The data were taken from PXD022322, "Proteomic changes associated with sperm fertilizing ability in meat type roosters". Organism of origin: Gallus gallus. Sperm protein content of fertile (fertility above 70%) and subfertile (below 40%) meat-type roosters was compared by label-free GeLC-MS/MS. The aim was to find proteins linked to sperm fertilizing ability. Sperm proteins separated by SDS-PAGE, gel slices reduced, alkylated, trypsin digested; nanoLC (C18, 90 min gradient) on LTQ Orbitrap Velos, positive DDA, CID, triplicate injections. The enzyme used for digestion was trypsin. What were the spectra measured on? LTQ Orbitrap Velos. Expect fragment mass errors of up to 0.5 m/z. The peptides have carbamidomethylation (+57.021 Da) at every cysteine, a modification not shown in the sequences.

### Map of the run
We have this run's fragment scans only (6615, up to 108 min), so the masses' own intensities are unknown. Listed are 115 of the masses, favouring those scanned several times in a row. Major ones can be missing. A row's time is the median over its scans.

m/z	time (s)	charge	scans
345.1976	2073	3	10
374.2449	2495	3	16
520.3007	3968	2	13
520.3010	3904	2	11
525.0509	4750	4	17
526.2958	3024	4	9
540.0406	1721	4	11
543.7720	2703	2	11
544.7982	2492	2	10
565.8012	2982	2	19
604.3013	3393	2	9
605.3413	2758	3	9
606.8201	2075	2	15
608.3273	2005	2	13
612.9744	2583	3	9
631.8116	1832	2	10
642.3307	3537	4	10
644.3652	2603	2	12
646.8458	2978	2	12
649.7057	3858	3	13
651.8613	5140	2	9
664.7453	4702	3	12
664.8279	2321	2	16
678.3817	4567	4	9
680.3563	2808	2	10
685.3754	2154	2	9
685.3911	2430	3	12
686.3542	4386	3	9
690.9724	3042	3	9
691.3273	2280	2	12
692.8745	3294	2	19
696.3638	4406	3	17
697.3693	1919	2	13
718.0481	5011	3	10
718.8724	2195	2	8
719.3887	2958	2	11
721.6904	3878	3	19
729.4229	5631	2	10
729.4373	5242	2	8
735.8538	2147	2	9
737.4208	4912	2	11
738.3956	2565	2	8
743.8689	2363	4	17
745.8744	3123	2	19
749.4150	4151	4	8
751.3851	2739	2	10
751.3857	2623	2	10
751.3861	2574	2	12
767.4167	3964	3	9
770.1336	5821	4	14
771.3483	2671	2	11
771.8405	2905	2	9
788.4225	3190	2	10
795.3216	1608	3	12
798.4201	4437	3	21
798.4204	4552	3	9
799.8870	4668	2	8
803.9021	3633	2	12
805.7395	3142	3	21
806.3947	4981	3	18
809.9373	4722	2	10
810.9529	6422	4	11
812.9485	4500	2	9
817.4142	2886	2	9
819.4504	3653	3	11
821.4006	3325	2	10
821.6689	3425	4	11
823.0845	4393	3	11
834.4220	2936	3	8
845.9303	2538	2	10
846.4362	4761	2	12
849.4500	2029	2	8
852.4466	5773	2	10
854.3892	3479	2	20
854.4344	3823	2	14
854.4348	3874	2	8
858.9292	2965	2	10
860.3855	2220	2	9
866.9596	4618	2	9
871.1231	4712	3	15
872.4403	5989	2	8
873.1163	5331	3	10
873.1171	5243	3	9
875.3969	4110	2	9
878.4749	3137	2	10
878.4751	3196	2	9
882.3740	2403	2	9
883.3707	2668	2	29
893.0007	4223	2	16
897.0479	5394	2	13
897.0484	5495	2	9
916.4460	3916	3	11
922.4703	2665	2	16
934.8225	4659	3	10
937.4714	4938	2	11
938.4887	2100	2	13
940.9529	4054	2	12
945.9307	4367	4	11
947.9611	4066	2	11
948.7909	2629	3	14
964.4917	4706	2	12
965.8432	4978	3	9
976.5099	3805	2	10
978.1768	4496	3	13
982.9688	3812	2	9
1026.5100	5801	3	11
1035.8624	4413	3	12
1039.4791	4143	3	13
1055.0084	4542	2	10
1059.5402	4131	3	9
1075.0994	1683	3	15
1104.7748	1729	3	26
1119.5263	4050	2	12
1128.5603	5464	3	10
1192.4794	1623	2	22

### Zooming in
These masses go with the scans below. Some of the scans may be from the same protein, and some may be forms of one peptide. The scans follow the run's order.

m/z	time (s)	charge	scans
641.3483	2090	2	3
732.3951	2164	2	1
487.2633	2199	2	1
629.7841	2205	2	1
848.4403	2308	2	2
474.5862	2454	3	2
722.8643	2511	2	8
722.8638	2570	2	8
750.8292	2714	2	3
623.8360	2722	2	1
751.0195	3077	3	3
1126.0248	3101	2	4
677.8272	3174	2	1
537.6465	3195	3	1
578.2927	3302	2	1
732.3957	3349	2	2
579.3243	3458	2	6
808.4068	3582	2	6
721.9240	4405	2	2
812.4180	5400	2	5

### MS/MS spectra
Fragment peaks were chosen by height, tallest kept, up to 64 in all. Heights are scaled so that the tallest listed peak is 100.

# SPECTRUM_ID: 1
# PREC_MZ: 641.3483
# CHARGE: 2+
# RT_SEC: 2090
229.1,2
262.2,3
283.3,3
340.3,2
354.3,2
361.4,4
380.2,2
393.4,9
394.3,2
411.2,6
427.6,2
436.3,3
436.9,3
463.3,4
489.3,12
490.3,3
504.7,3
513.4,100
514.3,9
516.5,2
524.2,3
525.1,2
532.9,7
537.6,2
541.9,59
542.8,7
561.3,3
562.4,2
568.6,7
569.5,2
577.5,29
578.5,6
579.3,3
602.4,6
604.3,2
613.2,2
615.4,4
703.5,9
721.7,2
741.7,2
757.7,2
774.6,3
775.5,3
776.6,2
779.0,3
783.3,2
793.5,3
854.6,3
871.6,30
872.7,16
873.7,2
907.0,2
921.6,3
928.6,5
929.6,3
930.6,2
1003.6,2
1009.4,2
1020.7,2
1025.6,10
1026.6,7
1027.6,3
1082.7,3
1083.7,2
Peak assignments: 262.2 -> y2 +SR, 361.4 -> y3 +V, 489.3 -> y4 +Q, 602.4 -> y5 +I, 703.5 -> y6 +T, 774.6 -> y7 +A, 871.6 -> y8 +P, 928.6 -> y9 +G, 1025.6 -> y10 +P, 513.4 -> y10++, 1082.7 -> y11 +G, 541.9 -> y11++, 577.5 -> y12++ +A, 411.2 -> b6, 793.5 -> b10, 921.6 -> b11 +Q, 1020.7 -> b12 +V, 854.6 -> y8-NH3, 393.4 -> b6-H2O, 561.3 -> b8-H2O, 872.7 -> y8 M+1, 929.6 -> y9 M+1, 1026.6 -> y10 M+1, 1083.7 -> y11 M+1
Proposed sequence: GAAGPGPATIQVSR, 0.99
Source protein: palmitoyl-CoA hydrolase (ACOT7, A0A8V0Z2X9)

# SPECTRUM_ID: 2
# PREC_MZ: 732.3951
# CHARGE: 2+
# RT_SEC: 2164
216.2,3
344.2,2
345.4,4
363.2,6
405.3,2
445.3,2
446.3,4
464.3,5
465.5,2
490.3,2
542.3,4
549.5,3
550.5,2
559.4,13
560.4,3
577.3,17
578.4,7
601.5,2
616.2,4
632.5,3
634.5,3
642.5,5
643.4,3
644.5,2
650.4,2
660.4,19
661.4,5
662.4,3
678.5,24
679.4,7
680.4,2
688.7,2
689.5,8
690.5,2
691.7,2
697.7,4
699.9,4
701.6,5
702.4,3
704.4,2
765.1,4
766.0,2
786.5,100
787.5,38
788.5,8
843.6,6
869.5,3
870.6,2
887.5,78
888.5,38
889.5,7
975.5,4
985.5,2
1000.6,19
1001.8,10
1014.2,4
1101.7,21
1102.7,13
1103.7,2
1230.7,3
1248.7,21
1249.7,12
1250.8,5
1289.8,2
Peak assignments: 632.5 -> y5, 689.5 -> y6 +G, 786.5 -> y7 +P, 887.5 -> y8 +T, 1000.6 -> y9 +I, 1101.7 -> y10 +T, 1248.7 -> y11 +F, 216.2 -> b2 +SK, 363.2 -> b3 +F, 464.3 -> b4 +T, 577.3 -> b5 +I, 678.5 -> b6 +T, 1289.8 -> b12, 869.5 -> y8-H2O, 1230.7 -> y11-H2O, 446.3 -> b4-H2O, 559.4 -> b5-H2O, 660.4 -> b6-H2O, 549.5 -> a5, 650.4 -> a6, 465.5 -> b4 M+1, 578.4 -> b5 M+1, 679.4 -> b6 M+1, 690.5 -> y6 M+1, 787.5 -> y7 M+1, 870.6 -> y8-H2O M+1, 888.5 -> y8 M+1, 1001.8 -> y9 M+1, 1102.7 -> y10 M+1, 1249.7 -> y11 M+1
Proposed sequence: SKFTITPGSEQIR, 0.99
Source protein: Aconitate hydratase, mitochondrial (ACO2, Q8AYI3)

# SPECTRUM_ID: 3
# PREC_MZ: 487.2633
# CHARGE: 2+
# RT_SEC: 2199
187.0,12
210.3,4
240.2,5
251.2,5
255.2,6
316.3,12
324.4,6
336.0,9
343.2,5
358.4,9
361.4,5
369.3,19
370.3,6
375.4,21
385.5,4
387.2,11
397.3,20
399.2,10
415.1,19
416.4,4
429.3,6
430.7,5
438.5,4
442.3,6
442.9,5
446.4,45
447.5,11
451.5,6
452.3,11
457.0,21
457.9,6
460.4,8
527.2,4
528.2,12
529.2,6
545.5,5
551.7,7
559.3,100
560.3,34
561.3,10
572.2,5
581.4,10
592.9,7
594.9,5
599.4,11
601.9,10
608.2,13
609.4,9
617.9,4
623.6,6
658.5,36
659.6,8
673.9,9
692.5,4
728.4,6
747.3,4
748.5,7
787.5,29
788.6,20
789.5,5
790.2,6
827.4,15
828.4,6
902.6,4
Peak assignments: 375.4 -> y3 +EVK, 446.4 -> y4 +A, 559.3 -> y5 +L, 658.5 -> y6 +V, 787.5 -> y7 +E, 902.6 -> y8 +D, 187.0 -> b2 +AD, 316.3 -> b3 +E, 415.1 -> b4 +V, 528.2 -> b5 +L, 599.4 -> b6 +A, 728.4 -> b7 +E, 827.4 -> b8 +V, 429.3 -> y4-NH3, 397.3 -> b4-H2O, 581.4 -> b6-H2O, 387.2 -> a4, 447.5 -> y4 M+1, 529.2 -> b5 M+1, 560.3 -> y5 M+1, 659.6 -> y6 M+1, 828.4 -> b8 M+1
Proposed sequence: ADEVLAEVK, 0.99
Source protein: Dynein axonemal heavy chain 8 (DNAH8, A0A8V0ZII5)

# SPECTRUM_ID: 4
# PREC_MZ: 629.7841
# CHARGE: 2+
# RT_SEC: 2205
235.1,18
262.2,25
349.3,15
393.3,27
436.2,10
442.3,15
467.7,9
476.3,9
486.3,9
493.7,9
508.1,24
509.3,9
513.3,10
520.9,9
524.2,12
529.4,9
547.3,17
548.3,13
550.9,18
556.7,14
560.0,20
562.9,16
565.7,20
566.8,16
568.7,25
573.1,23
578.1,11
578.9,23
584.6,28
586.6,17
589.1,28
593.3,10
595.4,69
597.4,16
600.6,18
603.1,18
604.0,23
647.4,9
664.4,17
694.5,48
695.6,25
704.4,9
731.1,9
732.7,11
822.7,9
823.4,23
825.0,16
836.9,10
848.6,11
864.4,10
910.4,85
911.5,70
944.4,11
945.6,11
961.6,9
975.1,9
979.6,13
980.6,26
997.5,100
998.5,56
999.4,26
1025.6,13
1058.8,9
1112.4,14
Peak assignments: 393.3 -> y3 +M(ox)VK, 508.1 -> y4 +D, 595.4 -> y5 +S, 694.5 -> y6 +V, 823.4 -> y7 +E, 910.4 -> y8 +S, 997.5 -> y9 +S, 573.1 -> y10++ +F, 262.2 -> b2 +NF, 349.3 -> b3 +S, 436.2 -> b4 +S, 664.4 -> b6 +EV, 1112.4 -> b10, 547.3 -> b5-H2O, 647.4 -> b6-NH3, 695.6 -> y6 M+1, 998.5 -> y9 M+1
Proposed sequence: NFSSEVSDM(ox)VK, 0.99
Source protein: Dynein axonemal heavy chain 8 (DNAH8, A0A8V0ZII5)

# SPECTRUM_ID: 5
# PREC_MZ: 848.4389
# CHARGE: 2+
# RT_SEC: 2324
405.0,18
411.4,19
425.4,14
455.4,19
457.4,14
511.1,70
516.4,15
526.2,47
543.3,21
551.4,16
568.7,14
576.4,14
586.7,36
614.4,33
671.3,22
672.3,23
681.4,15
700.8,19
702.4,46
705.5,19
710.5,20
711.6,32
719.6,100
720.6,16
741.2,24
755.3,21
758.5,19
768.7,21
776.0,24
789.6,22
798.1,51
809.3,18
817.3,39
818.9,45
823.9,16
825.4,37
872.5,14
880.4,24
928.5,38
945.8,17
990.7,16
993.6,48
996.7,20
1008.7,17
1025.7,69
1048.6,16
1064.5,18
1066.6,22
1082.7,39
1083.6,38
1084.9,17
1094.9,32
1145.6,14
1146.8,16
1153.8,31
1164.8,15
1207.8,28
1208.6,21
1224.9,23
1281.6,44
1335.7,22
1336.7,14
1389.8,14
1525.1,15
Against scan 1, the neutral mass is about 414.18 Da heavier. The peaks in common include that scan's y9, y10 and y11. Moved by the same mass: scan 1's b6 to 825.4 (b9 here), b10 to 1207.8 (b13 here), b11 to 1335.7 (b14 here).
Peak assignments: 928.5 -> y9, 1025.7 -> y10 +P, 1082.7 -> y11 +G, 1153.8 -> y12 +A, 1224.9 -> y13 +A, 1281.6 -> y14 +G, 719.6 -> y15++ +R, 543.3 -> b5, 614.4 -> b6 +A, 671.3 -> b7 +G, 825.4 -> b9 +PG, 993.6 -> b11 +PA, 1207.8 -> b13 +TI, 1335.7 -> b14 +Q, 1008.7 -> y10-NH3, 455.4 -> b4-NH3, 526.2 -> b5-NH3, 1208.6 -> b13 M+1, 1336.7 -> b14 M+1
Proposed sequence: (ac)-SERGAAGPGPATIQVSR, 0.99
Source protein: palmitoyl-CoA hydrolase (ACOT7, A0A8V0Z2X9)

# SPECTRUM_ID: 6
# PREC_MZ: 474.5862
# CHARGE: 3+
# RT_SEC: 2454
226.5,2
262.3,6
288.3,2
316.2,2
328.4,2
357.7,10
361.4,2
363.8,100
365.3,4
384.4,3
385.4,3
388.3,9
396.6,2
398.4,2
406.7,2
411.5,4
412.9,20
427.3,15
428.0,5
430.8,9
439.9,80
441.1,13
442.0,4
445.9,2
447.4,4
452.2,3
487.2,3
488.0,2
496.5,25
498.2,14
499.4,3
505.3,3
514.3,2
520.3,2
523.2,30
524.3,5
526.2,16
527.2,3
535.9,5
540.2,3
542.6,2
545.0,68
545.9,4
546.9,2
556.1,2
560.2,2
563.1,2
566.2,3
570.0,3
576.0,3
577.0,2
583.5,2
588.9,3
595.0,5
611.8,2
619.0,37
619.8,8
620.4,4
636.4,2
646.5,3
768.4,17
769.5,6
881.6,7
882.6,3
Peak assignments: 452.2 -> y4, 523.2 -> y5 +A, 439.9 -> y9++, 496.5 -> y10++ +I, 545.0 -> y11++ +P, 363.8 -> y11+++, 412.9 -> y12+++ +F, 505.3 -> y5-H2O, 430.8 -> y9-H2O++, 357.7 -> y11-H2O+++, 526.2 -> b5-H2O, 768.4 -> b8-H2O, 524.3 -> y5 M+1, 527.2 -> b5-H2O M+1, 769.5 -> b8-H2O M+1
Proposed sequence: EGFPIGKGLASAM(ox)K, 0.99
Source protein: Glutathione hydrolase (GGT2, A0A8V1A0P1)

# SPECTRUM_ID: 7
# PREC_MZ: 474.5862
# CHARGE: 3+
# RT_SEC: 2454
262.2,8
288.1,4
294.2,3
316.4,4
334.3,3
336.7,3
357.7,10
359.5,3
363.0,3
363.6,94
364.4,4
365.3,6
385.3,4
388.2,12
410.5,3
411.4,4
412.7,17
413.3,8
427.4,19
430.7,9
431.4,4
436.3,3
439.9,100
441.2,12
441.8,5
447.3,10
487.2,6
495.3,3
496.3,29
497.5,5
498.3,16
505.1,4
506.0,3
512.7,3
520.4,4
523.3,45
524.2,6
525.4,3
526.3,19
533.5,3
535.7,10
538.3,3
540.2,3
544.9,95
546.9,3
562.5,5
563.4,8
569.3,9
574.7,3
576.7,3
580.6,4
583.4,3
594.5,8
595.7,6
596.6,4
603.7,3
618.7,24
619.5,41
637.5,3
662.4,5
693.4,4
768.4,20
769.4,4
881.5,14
The same precursor as scan 6 and at about the same time. The peaks in common include that scan's y5, y9++, y10++, y11++, y11+++ and y12+++.
Peak assignments: 294.2 -> y2 +M(ox)K, 523.3 -> y5 +ASA, 693.4 -> y7 +GL, 411.4 -> y8++ +K, 439.9 -> y9++ +G, 496.3 -> y10++ +I, 544.9 -> y11++ +P, 363.6 -> y11+++, 618.7 -> y12++ +F, 412.7 -> y12+++, 526.3 -> b5-H2O, 768.4 -> b8-H2O, 881.5 -> b9-H2O, 441.2 -> b9-H2O++, 524.2 -> y5 M+1, 769.4 -> b8-H2O M+1
Proposed sequence: EGFPIGKGLASAM(ox)K, 0.99
Source protein: Glutathione hydrolase (GGT2, A0A8V1A0P1)

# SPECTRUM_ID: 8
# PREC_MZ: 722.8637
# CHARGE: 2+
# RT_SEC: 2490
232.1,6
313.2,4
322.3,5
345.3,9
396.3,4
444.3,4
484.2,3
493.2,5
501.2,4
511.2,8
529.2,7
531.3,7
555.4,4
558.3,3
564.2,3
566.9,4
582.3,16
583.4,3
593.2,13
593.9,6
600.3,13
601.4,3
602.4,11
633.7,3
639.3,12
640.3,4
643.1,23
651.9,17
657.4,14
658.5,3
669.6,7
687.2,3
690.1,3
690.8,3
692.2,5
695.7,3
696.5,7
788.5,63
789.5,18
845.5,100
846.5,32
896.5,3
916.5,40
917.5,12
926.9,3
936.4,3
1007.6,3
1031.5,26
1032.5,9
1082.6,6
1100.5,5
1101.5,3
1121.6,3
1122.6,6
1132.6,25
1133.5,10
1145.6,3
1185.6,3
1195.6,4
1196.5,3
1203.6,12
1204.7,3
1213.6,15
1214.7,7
Peak assignments: 232.1 -> y2 +GR, 345.3 -> y3 +I, 444.3 -> y4 +V, 531.3 -> y5 +S, 788.5 -> y7 +PC, 845.5 -> y8 +G, 916.5 -> y9 +A, 1031.5 -> y10 +D, 1132.6 -> y11 +T, 566.9 -> y11++, 1203.6 -> y12 +A, 602.4 -> y12++, 651.9 -> y13++ +V, 313.2 -> b4, 529.2 -> b6 +TD, 600.3 -> b7 +A, 657.4 -> b8 +G, 1100.5 -> b12, 1213.6 -> b13 +I, 643.1 -> y13-H2O++, 396.3 -> b5-H2O, 511.2 -> b6-H2O, 582.3 -> b7-H2O, 639.3 -> b8-H2O, 896.5 -> b10-H2O, 1082.6 -> b12-H2O, 1195.6 -> b13-H2O, 501.2 -> a6, 583.4 -> b7-H2O M+1, 601.4 -> b7 M+1, 640.3 -> b8-H2O M+1, 658.5 -> b8 M+1, 789.5 -> y7 M+1, 846.5 -> y8 M+1, 917.5 -> y9 M+1, 1032.5 -> y10 M+1, 1101.5 -> b12 M+1, 1133.5 -> y11 M+1, 1196.5 -> b13-H2O M+1, 1204.7 -> y12 M+1, 1214.7 -> b13 M+1
Proposed sequence: AAVATDAGPCSVIGR, 0.99
Source protein: Glutathione hydrolase (GGT2, A0A8V1A0P1)

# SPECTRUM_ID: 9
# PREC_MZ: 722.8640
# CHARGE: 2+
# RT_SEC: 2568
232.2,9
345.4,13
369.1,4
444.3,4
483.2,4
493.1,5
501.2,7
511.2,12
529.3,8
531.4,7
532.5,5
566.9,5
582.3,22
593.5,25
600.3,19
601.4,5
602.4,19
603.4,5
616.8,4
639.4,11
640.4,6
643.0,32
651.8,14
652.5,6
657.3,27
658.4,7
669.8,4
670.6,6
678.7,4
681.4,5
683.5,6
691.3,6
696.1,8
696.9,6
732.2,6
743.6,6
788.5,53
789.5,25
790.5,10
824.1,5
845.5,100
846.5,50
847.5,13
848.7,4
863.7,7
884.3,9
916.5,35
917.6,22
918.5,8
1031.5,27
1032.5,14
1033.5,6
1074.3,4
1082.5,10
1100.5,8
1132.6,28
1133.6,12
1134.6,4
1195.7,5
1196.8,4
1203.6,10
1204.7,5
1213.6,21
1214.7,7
Same precursor as scan 8. The peaks in common include that scan's y8, y9, y10, y11, y11++, y12, y12++ and y13++.
Peak assignments: 232.2 -> y2 +GR, 345.4 -> y3 +I, 444.3 -> y4 +V, 531.4 -> y5 +S, 691.3 -> y6 +C, 788.5 -> y7 +P, 845.5 -> y8 +G, 916.5 -> y9 +A, 1031.5 -> y10 +D, 1132.6 -> y11 +T, 566.9 -> y11++, 1203.6 -> y12 +A, 602.4 -> y12++, 651.8 -> y13++ +V, 529.3 -> b6, 600.3 -> b7 +A, 657.3 -> b8 +G, 1100.5 -> b12, 1213.6 -> b13 +I, 593.5 -> y12-H2O++, 643.0 -> y13-H2O++, 511.2 -> b6-H2O, 582.3 -> b7-H2O, 639.4 -> b8-H2O, 1082.5 -> b12-H2O, 1195.7 -> b13-H2O, 501.2 -> a6, 601.4 -> b7 M+1, 658.4 -> b8 M+1, 789.5 -> y7 M+1, 846.5 -> y8 M+1, 917.6 -> y9 M+1, 1032.5 -> y10 M+1, 1133.6 -> y11 M+1, 1196.8 -> b13-H2O M+1, 1204.7 -> y12 M+1, 1214.7 -> b13 M+1
Proposed sequence: AAVATDAGPCSVIGR, 0.99
Source protein: Glutathione hydrolase (GGT2, A0A8V1A0P1)

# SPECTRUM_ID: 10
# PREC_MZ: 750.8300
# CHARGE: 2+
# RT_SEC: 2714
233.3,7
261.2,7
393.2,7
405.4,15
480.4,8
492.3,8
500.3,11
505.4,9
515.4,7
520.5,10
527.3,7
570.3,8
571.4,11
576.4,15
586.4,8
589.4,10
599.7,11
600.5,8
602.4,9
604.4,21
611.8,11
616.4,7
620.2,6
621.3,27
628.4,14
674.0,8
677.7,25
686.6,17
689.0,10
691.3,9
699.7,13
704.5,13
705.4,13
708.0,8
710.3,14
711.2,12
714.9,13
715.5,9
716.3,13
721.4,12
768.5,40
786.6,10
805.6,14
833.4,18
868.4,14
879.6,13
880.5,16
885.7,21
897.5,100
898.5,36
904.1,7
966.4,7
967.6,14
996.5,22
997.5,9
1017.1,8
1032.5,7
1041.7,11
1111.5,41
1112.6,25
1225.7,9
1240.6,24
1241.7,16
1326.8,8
Peak assignments: 405.4 -> y3 +ETR, 621.3 -> y5 +SE, 768.5 -> y6 +M(ox), 897.5 -> y7 +E, 996.5 -> y8 +V, 1111.5 -> y9 +D, 1240.6 -> y10 +E, 677.7 -> y11++ +L, 261.2 -> b2 +FL, 505.4 -> b4 +ED, 604.4 -> b5 +V, 880.5 -> b7 +EM(ox), 967.6 -> b8 +S, 1225.7 -> b10 +EE, 1326.8 -> b11 +T, 879.6 -> y7-H2O, 586.4 -> b5-H2O, 715.5 -> b6-H2O, 233.3 -> a2, 576.4 -> a5, 898.5 -> y7 M+1, 997.5 -> y8 M+1, 1112.6 -> y9 M+1, 1241.7 -> y10 M+1
Proposed sequence: FLEDVEM(ox)SEETR, 0.99
Source protein: Dynein axonemal heavy chain 7 (DNAH7, A0A8V0Y8G8)

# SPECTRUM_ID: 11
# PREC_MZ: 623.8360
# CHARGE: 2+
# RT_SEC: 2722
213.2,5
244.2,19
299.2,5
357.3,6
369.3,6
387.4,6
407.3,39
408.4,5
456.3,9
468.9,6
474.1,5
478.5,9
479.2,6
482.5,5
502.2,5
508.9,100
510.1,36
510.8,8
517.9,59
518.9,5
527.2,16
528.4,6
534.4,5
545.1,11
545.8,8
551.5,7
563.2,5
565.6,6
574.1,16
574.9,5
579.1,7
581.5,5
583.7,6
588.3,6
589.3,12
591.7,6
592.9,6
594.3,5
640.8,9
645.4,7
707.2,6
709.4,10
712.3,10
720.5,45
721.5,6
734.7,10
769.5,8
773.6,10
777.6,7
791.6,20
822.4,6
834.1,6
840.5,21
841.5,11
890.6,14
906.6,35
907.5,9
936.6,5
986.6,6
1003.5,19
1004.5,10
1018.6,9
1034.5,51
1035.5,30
Peak assignments: 244.2 -> y2 +PK, 407.3 -> y3 +Y, 478.5 -> y4 +A, 720.5 -> y6 +IE, 791.6 -> y7 +A, 906.6 -> y8 +D, 1034.5 -> y9 +Q, 517.9 -> y9++, 213.2 -> b2 +VI, 456.3 -> b4 +QD, 527.2 -> b5 +A, 769.5 -> b7 +IE, 840.5 -> b8 +A, 1003.5 -> b9 +Y, 589.3 -> y5-H2O, 773.6 -> y7-H2O, 822.4 -> b8-H2O, 986.6 -> b9-NH3, 408.4 -> y3 M+1, 528.4 -> b5 M+1, 721.5 -> y6 M+1, 841.5 -> b8 M+1, 907.5 -> y8 M+1, 1004.5 -> b9 M+1, 1035.5 -> y9 M+1
Proposed sequence: VIQDAIEAYPK, 0.99
Source protein: Dynein axonemal heavy chain 7 (DNAH7, A0A8V0Y8G8)

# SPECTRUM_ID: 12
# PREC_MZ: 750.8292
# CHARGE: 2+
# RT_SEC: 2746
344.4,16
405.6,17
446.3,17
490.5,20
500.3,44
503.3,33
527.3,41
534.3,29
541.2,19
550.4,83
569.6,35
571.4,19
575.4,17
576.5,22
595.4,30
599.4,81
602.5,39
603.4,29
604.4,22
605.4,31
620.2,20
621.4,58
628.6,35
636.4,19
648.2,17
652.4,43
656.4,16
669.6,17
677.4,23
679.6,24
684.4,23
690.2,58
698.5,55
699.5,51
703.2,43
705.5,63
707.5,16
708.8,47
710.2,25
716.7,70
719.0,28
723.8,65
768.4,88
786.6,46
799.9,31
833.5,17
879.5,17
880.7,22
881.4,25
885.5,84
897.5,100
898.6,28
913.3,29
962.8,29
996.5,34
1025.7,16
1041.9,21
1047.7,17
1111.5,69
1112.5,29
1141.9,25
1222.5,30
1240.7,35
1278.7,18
The same precursor as scan 10. The peaks in common include that scan's y5, y6, y7, y8, y9, y10 and y11++.
Peak assignments: 534.3 -> y4, 621.4 -> y5 +S, 768.4 -> y6 +M(ox), 897.5 -> y7 +E, 996.5 -> y8 +V, 1111.5 -> y9 +D, 1240.7 -> y10 +E, 677.4 -> y11++ +L, 879.5 -> y7-H2O, 898.6 -> y7 M+1, 1112.5 -> y9 M+1
Proposed sequence: FLEDVEM(ox)SEETR, 0.99
Source protein: Dynein axonemal heavy chain 7 (DNAH7, A0A8V0Y8G8)

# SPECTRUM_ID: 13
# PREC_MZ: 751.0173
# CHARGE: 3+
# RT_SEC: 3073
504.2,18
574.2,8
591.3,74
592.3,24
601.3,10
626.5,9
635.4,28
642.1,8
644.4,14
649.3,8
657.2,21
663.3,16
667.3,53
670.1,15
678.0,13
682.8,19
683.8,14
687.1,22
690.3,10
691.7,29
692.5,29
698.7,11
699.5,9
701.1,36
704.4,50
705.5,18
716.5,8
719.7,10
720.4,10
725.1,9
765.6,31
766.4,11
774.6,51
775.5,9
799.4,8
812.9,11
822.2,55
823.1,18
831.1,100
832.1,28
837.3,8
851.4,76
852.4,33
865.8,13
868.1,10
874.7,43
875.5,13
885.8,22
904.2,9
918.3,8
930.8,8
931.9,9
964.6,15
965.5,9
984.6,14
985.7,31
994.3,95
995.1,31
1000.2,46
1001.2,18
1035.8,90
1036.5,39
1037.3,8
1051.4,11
Peak assignments: 504.2 -> y4, 591.3 -> y5 +S, 704.4 -> y6 +I, 851.4 -> y7 +F, 964.6 -> y8 +L, 1051.4 -> y9 +S, 670.1 -> y12++ +ASE, 994.3 -> y20++, 984.6 -> b11, 644.4 -> b14++ +SES, 701.1 -> b15++ +L, 774.6 -> b16++ +F, 831.1 -> b17++ +I, 874.7 -> b18++ +S, 1000.2 -> b20++ +NH, 667.3 -> b20+++, 1035.8 -> b21++ +A, 574.2 -> y5-NH3, 592.3 -> y5 M+1, 852.4 -> y7 M+1, 965.5 -> y8 M+1
Proposed sequence: YTPSGHAGAAASESLFISNHAY, 0.99
Source protein: Fructose-bisphosphate aldolase (ALDOA, A0A8V0X4F7)

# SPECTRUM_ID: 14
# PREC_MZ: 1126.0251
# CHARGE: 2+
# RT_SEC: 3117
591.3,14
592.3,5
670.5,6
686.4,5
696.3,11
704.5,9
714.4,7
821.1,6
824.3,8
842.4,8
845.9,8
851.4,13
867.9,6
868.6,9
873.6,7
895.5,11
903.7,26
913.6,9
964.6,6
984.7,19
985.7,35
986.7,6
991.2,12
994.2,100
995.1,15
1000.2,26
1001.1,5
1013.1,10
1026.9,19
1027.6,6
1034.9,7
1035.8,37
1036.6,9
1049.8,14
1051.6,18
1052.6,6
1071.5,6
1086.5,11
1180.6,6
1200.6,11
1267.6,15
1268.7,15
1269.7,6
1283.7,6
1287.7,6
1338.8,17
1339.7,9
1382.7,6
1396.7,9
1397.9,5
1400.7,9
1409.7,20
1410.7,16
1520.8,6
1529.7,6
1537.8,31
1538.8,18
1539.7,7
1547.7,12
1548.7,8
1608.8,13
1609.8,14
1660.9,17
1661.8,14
The same neutral mass as scan 13, at another charge. The peaks in common include that scan's b20++, y5, y6, y7, y8, y9 and y20++.
Peak assignments: 591.3 -> y5, 704.5 -> y6 +I, 851.4 -> y7 +F, 964.6 -> y8 +L, 1051.6 -> y9 +S, 1180.6 -> y10 +E, 1267.6 -> y11 +S, 1338.8 -> y12 +A, 1409.7 -> y13 +A, 1537.8 -> y15 +GA, 1608.8 -> y16 +A, 873.6 -> y17++ +H, 994.2 -> y20++ +PSG, 714.4 -> b7, 842.4 -> b9 +GA, 913.6 -> b10 +A, 1071.5 -> b12 +AS, 1200.6 -> b13 +E, 1287.7 -> b14 +S, 1400.7 -> b15 +L, 1547.7 -> b16 +F, 1660.9 -> b17 +I, 1000.2 -> b20++ +SNH, 1520.8 -> y15-NH3, 696.3 -> b7-H2O, 824.3 -> b9-H2O, 895.5 -> b10-H2O, 1382.7 -> b15-H2O, 1529.7 -> b16-H2O, 1035.8 -> b21++ or y21-H2O++, 592.3 -> y5 M+1, 1052.6 -> y9 M+1, 1268.7 -> y11 M+1, 1339.7 -> y12 M+1, 1410.7 -> y13 M+1, 1538.8 -> y15 M+1, 1548.7 -> b16 M+1, 1609.8 -> y16 M+1, 1661.8 -> b17 M+1
Proposed sequence: YTPSGHAGAAASESLFISNHAY, 0.99
Source protein: Fructose-bisphosphate aldolase (ALDOA, A0A8V0X4F7)

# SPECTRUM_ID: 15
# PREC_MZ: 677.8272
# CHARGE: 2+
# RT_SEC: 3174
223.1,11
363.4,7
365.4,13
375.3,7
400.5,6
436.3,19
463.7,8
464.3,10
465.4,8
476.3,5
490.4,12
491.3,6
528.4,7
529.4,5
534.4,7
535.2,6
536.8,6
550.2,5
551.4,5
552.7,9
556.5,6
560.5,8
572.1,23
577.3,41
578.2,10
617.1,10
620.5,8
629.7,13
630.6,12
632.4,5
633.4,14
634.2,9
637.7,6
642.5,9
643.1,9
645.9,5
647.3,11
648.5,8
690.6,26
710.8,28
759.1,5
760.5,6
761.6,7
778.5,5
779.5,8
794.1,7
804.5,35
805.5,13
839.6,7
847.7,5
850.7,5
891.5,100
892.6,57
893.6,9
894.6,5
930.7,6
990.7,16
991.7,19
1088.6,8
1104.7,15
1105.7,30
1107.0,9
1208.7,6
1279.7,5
Peak assignments: 375.3 -> y3 +DLK, 490.4 -> y4 +D, 577.3 -> y5 +S, 690.6 -> y6 +L, 804.5 -> y7 +N, 891.5 -> y8 +S, 990.7 -> y9 +V, 1104.7 -> y10 +N, 365.4 -> b3 +SYN, 464.3 -> b4 +V, 551.4 -> b5 +S, 778.5 -> b7 +NL, 1208.7 -> b11, 560.5 -> y5-NH3, 534.4 -> b5-NH3, 647.3 -> b6-H2O, 760.5 -> b7-H2O, 761.6 -> b7-NH3, 847.7 -> b8-H2O, 223.1 -> a2, 436.3 -> a4, 578.2 -> y5 M+1, 805.5 -> y7 M+1, 892.6 -> y8 M+1
Proposed sequence: SYNVSNLSDDLK, 0.99
Source protein: Dynein axonemal heavy chain 8 (DNAH8, A0A8V0ZII5)

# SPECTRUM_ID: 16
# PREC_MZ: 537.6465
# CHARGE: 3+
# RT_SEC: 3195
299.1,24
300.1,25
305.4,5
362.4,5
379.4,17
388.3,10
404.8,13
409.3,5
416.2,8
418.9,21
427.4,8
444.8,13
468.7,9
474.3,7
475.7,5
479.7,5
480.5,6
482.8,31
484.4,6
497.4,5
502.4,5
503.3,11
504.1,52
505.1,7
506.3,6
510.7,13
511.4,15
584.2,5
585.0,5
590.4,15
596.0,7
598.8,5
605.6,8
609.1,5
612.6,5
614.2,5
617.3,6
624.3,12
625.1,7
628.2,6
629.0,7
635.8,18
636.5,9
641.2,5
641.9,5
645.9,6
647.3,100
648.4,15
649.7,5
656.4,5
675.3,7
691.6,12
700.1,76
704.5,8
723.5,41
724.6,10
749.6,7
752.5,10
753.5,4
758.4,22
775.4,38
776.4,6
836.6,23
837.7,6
Peak assignments: 590.4 -> y6, 647.3 -> y7 +G, 775.4 -> y8 +Q, 388.3 -> y8++, 444.8 -> y9++ +I, 635.8 -> y12++ +PVW, 700.1 -> y13++ +K, 749.6 -> y14++ +V, 723.5 -> b6, 836.6 -> b7 +I, 418.9 -> b7++, 482.8 -> b8++ +Q, 511.4 -> b9++ +G, 704.5 -> b13++, 758.4 -> y8-NH3, 648.4 -> y7 M+1, 724.6 -> b6 M+1, 776.4 -> y8 M+1, 837.7 -> b7 M+1
Proposed sequence: LVKPVWIQGGDITGK, 0.99
Source protein: Peptidylprolyl isomerase like 6 (PPIL6, A0A8V0YMU6)

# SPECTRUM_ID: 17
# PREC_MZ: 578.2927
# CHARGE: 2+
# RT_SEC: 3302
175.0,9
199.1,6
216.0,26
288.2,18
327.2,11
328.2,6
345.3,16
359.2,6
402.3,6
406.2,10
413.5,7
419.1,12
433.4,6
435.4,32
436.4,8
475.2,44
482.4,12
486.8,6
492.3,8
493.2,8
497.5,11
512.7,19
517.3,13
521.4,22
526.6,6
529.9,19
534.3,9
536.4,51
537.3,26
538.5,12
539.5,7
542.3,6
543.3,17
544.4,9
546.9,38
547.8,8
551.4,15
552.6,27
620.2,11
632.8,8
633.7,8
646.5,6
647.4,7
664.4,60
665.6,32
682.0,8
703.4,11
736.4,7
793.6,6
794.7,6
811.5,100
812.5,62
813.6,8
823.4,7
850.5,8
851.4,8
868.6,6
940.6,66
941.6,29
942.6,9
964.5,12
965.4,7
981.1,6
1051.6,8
Peak assignments: 288.2 -> y2 +IR, 435.4 -> y3 +F, 536.4 -> y4 +T, 664.4 -> y5 +Q, 811.5 -> y6 +F, 406.2 -> y6++, 940.6 -> y7 +E, 521.4 -> y8++ +T, 216.0 -> b2 +NT, 345.3 -> b3 +E, 492.3 -> b4 +F, 868.6 -> b7 +QTF, 646.5 -> y5-H2O, 647.4 -> y5-NH3, 793.6 -> y6-H2O, 199.1 -> b2-NH3, 327.2 -> b3-H2O, 703.4 -> b6-H2O, 850.5 -> b7-H2O, 851.4 -> b7-NH3, 964.5 -> b8-NH3, 436.4 -> y3 M+1, 665.6 -> y5 M+1, 812.5 -> y6 M+1, 941.6 -> y7 M+1, 965.4 -> b8-NH3 M+1
Proposed sequence: NTEFQTFIR, 0.99
Source protein: Dynein axonemal heavy chain 8 (DNAH8, A0A8V0ZII5)

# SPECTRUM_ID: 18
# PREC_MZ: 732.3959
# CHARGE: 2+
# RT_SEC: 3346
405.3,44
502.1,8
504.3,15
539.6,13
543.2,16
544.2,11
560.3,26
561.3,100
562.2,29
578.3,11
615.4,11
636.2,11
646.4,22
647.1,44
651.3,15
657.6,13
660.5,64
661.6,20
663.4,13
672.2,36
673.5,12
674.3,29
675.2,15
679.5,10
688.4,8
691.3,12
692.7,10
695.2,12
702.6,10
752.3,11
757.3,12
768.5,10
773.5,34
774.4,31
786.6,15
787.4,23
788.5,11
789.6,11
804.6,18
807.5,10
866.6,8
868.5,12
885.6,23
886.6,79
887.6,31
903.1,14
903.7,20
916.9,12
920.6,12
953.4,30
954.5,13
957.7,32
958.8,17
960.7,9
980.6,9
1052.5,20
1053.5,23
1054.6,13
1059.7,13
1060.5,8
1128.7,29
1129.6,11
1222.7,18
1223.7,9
Peak assignments: 405.3 -> y5, 504.3 -> y6 +V, 561.3 -> y7 +G, 660.5 -> y8 +V, 773.5 -> y9 +L, 886.6 -> y10 +L, 957.7 -> y11 +A, 1128.7 -> y13 +GN, 578.3 -> b6, 804.6 -> b8 +LL, 903.7 -> b9 +V, 960.7 -> b10 +G, 1059.7 -> b11 +V, 560.3 -> b6-H2O, 674.3 -> b7-NH3, 787.4 -> b8-NH3, 885.6 -> b9-H2O, 663.4 -> a7, 562.2 -> y7 M+1, 661.6 -> y8 M+1, 675.2 -> b7-NH3 M+1, 788.5 -> b8-NH3 M+1, 887.6 -> y10 M+1, 958.8 -> y11 M+1, 1129.6 -> y13 M+1
Proposed sequence: TAYGNALLVGVGGSGK, 0.99
Source protein: Dynein axonemal heavy chain 8 (DNAH8, A0A8V0ZII5)

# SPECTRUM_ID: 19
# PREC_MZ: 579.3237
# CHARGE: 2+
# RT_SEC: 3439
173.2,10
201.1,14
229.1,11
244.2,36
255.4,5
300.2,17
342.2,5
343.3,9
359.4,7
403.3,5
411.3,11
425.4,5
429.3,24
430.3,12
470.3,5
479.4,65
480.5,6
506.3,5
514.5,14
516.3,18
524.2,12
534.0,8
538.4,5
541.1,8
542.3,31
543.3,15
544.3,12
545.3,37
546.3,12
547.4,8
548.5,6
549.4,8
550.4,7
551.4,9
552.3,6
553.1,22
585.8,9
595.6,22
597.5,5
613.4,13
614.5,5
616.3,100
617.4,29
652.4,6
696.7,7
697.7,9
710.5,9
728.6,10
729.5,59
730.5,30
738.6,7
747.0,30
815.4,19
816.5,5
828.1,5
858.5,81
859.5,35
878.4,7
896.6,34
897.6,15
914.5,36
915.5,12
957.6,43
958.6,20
Peak assignments: 244.2 -> y2 +PK, 343.3 -> y3 +V, 430.3 -> y4 +S, 545.3 -> y5 +D, 616.3 -> y6 +A, 729.5 -> y7 +I, 858.5 -> y8 +E, 957.6 -> y9 +V, 479.4 -> y9++, 201.1 -> b2 +SL, 300.2 -> b3 +V, 429.3 -> b4 +E, 542.3 -> b5 +I, 613.4 -> b6 +A, 815.4 -> b8 +DS, 914.5 -> b9 +V, 470.3 -> y9-H2O++, 411.3 -> b4-H2O, 524.2 -> b5-H2O, 896.6 -> b9-H2O, 173.2 -> a2, 543.3 -> b5 M+1, 546.3 -> y5 M+1, 614.5 -> b6 M+1, 617.4 -> y6 M+1, 730.5 -> y7 M+1, 816.5 -> b8 M+1, 859.5 -> y8 M+1, 897.6 -> b9-H2O M+1, 915.5 -> b9 M+1, 958.6 -> y9 M+1
Proposed sequence: SLVEIADSVPK, 0.99
Source protein: Importin-5 (IPO5, A0A8V0XP15)

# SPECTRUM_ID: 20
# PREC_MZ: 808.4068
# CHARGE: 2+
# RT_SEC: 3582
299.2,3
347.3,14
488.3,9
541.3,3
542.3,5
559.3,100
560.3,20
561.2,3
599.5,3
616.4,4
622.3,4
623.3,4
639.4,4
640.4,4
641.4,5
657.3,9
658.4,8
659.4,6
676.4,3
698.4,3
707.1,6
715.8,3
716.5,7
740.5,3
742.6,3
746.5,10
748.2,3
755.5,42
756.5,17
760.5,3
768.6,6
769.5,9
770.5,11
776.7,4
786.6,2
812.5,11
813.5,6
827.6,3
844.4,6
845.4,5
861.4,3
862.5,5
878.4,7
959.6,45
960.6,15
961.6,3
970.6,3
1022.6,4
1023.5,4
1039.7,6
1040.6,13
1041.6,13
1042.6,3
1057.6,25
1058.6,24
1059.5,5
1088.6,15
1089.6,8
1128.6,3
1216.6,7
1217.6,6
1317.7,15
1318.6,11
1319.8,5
Peak assignments: 347.3 -> y3 +TAR, 559.3 -> y5 +PD, 658.4 -> y6 +V, 755.5 -> y7 +P, 812.5 -> y8 +G, 959.6 -> y9 +F, 1088.6 -> y10 +E, 1216.6 -> y11 +Q, 1317.7 -> y12 +T, 299.2 -> b3 +NAL, 657.3 -> b6 +TQE, 861.4 -> b8 +FG, 1057.6 -> b10 +PV, 541.3 -> y5-H2O, 542.3 -> y5-NH3, 641.4 -> y6-NH3, 639.4 -> b6-H2O, 844.4 -> b8-NH3, 1039.7 -> b10-H2O, 1040.6 -> b10-NH3, 560.3 -> y5 M+1, 756.5 -> y7 M+1, 813.5 -> y8 M+1, 960.6 -> y9 M+1, 1089.6 -> y10 M+1, 1217.6 -> y11 M+1, 1318.6 -> y12 M+1
Proposed sequence: NALTQEFGPVPDTAR, 0.99
Source protein: Aconitate hydratase, mitochondrial (ACO2, Q8AYI3)

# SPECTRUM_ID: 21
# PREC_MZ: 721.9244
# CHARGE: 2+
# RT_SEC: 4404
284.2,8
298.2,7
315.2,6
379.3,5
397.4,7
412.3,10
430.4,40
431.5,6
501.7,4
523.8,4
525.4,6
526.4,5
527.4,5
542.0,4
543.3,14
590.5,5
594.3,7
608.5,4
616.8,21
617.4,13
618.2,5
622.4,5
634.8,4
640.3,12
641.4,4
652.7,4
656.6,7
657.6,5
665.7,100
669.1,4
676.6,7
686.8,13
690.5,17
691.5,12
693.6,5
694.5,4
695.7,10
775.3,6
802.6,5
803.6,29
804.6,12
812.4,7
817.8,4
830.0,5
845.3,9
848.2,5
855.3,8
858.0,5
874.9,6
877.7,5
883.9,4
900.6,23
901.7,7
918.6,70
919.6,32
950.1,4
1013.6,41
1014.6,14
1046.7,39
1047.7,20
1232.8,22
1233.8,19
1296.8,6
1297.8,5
Peak assignments: 430.4 -> y4, 543.3 -> y5 +L, 690.5 -> y6 +F, 803.6 -> y7 +L, 918.6 -> y8 +D, 1046.7 -> y9 +K, 523.8 -> y9++, 1232.8 -> y10 +W, 616.8 -> y10++, 665.7 -> y11++ +P, 397.4 -> b3 +LPW, 640.3 -> b5 +KD, 900.6 -> b7 +LF, 1013.6 -> b8 +L, 1296.8 -> b11 +PSV, 315.2 -> y3-H2O, 412.3 -> y4-H2O, 379.3 -> b3-H2O, 622.4 -> b5-H2O, 431.5 -> y4 M+1, 641.4 -> b5 M+1, 804.6 -> y7 M+1, 919.6 -> y8 M+1, 1014.6 -> b8 M+1, 1047.7 -> y9 M+1, 1233.8 -> y10 M+1, 1297.8 -> b11 M+1
Proposed sequence: LPWKDLFLPSVK, 0.99
Source protein: Glutathione hydrolase (GGT2, A0A8V1A0P1)

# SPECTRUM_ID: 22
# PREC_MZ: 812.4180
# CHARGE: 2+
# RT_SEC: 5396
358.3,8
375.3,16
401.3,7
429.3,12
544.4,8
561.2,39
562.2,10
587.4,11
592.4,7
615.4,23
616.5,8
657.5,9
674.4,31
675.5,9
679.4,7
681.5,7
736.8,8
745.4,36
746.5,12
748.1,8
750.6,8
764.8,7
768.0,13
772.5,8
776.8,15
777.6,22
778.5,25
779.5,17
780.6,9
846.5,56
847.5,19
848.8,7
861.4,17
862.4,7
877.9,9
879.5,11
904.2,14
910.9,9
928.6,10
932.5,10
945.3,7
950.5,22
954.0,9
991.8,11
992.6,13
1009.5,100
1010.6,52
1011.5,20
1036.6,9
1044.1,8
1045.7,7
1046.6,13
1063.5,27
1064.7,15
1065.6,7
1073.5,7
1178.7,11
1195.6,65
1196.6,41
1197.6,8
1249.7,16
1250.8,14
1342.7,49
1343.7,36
Peak assignments: 375.3 -> y3 +NNK, 561.2 -> y4 +W, 674.4 -> y5 +L, 745.4 -> y6 +A, 846.5 -> y7 +T, 1009.5 -> y8 +Y, 1195.6 -> y9 +W, 1342.7 -> y10 +F, 429.3 -> b4, 615.4 -> b5 +W, 778.5 -> b6 +Y, 879.5 -> b7 +T, 950.5 -> b8 +A, 1063.5 -> b9 +L, 1249.7 -> b10 +W, 544.4 -> y4-NH3, 992.6 -> y8-NH3, 861.4 -> b7-H2O, 932.5 -> b8-H2O, 1045.7 -> b9-H2O, 401.3 -> a4, 587.4 -> a5, 562.2 -> y4 M+1, 616.5 -> b5 M+1, 675.5 -> y5 M+1, 746.5 -> y6 M+1, 847.5 -> y7 M+1, 862.4 -> b7-H2O M+1, 1010.6 -> y8 M+1, 1064.7 -> b9 M+1, 1196.6 -> y9 M+1, 1250.8 -> b10 M+1, 1343.7 -> y10 M+1
Proposed sequence: APIFWYTALWNNK, 0.99
Source protein: Glutathione S-transferase 2 (GSTM2, P20136)

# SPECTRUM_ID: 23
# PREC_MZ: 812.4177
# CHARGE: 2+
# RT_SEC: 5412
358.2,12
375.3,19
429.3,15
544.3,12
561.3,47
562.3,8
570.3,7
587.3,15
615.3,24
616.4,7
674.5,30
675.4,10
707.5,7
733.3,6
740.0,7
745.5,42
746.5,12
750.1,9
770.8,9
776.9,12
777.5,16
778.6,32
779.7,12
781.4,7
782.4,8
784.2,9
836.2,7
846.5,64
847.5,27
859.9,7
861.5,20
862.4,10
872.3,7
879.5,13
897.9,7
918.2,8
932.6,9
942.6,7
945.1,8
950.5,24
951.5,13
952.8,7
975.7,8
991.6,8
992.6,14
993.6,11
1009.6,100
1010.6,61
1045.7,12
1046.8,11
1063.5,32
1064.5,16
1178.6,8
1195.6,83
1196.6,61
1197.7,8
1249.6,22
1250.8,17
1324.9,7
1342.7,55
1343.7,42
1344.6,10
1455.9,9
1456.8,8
The same precursor as scan 22 and at about the same time. The peaks in common include scan 22's y3, y4, y5, y6, y7, y8, y9 and y10.
Peak assignments: 375.3 -> y3 +NNK, 561.3 -> y4 +W, 674.5 -> y5 +L, 745.5 -> y6 +A, 846.5 -> y7 +T, 1009.6 -> y8 +Y, 1195.6 -> y9 +W, 1342.7 -> y10 +F, 1455.9 -> y11 +I, 776.9 -> y12++ +P, 429.3 -> b4, 615.3 -> b5 +W, 778.6 -> b6 +Y, 879.5 -> b7 +T, 950.5 -> b8 +A, 1249.6 -> b10 +LW, 358.2 -> y3-NH3, 544.3 -> y4-NH3, 991.6 -> y8-H2O, 992.6 -> y8-NH3, 1178.6 -> y9-NH3, 861.5 -> b7-H2O, 932.6 -> b8-H2O, 1045.7 -> b9-H2O, 587.3 -> a5, 562.3 -> y4 M+1, 616.4 -> b5 M+1, 675.4 -> y5 M+1, 746.5 -> y6 M+1, 779.7 -> b6 M+1, 847.5 -> y7 M+1, 862.4 -> b7-H2O M+1, 951.5 -> b8 M+1, 993.6 -> y8-NH3 M+1, 1010.6 -> y8 M+1, 1196.6 -> y9 M+1, 1250.8 -> b10 M+1, 1343.7 -> y10 M+1, 1456.8 -> y11 M+1
Proposed sequence: APIFWYTALWNNK, 0.99
Source protein: Glutathione S-transferase 2 (GSTM2, P20136)

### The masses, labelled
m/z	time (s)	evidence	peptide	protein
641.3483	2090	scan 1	GAAGPGPATIQVSR	ACOT7
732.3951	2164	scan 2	SKFTITPGSEQIR	ACO2
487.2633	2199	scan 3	ADEVLAEVK	DNAH8
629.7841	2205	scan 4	NFSSEVSDM(ox)VK	DNAH8
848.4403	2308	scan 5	(ac)-SERGAAGPGPATIQVSR	ACOT7
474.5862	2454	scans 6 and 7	EGFPIGKGLASAM(ox)K	GGT2
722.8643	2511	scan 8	AAVATDAGPCSVIGR	GGT2
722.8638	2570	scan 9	AAVATDAGPCSVIGR	GGT2
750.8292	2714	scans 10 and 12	FLEDVEM(ox)SEETR	DNAH7
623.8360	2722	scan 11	VIQDAIEAYPK	DNAH7
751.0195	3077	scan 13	YTPSGHAGAAASESLFISNHAY	ALDOA
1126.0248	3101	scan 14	YTPSGHAGAAASESLFISNHAY	ALDOA
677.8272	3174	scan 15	SYNVSNLSDDLK	DNAH8
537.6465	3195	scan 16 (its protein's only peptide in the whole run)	LVKPVWIQGGDITGK	PPIL6 (rests on one peptide)
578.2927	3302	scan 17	NTEFQTFIR	DNAH8
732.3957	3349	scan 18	TAYGNALLVGVGGSGK	DNAH8
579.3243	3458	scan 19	SLVEIADSVPK	IPO5
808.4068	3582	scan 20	NALTQEFGPVPDTAR	ACO2
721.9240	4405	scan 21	LPWKDLFLPSVK	GGT2
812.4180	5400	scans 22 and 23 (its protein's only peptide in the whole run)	APIFWYTALWNNK	GSTM2 (rests on one peptide)

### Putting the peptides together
- Scans 1 and 5: 2 peptides of palmitoyl-CoA hydrolase (ACOT7, A0A8V0Z2X9). These scans cover residues 2-18 of its 347 residues.
- Scans 2 and 20: 2 peptides of Aconitate hydratase, mitochondrial (ACO2, Q8AYI3). These scans cover residues 414-426 and 636-650 of its 785 residues.
- Scans 3, 4, 15, 17 and 18: 5 peptides of Dynein axonemal heavy chain 8 (DNAH8, A0A8V0ZII5). These scans cover residues 2823-2833, 3013-3028, 3051-3062, 3304-3312 and 3978-3986 of its 4690 residues.
- Scans 6, 7, 8, 9 and 21: 3 peptides of Glutathione hydrolase (GGT2, A0A8V1A0P1). These scans cover residues 146-160, 256-267 and 271-284 of its 674 residues.
- Scans 10, 11 and 12: 2 peptides of Dynein axonemal heavy chain 7 (DNAH7, A0A8V0Y8G8). These scans cover residues 1138-1148 and 2496-2507 of its 4004 residues.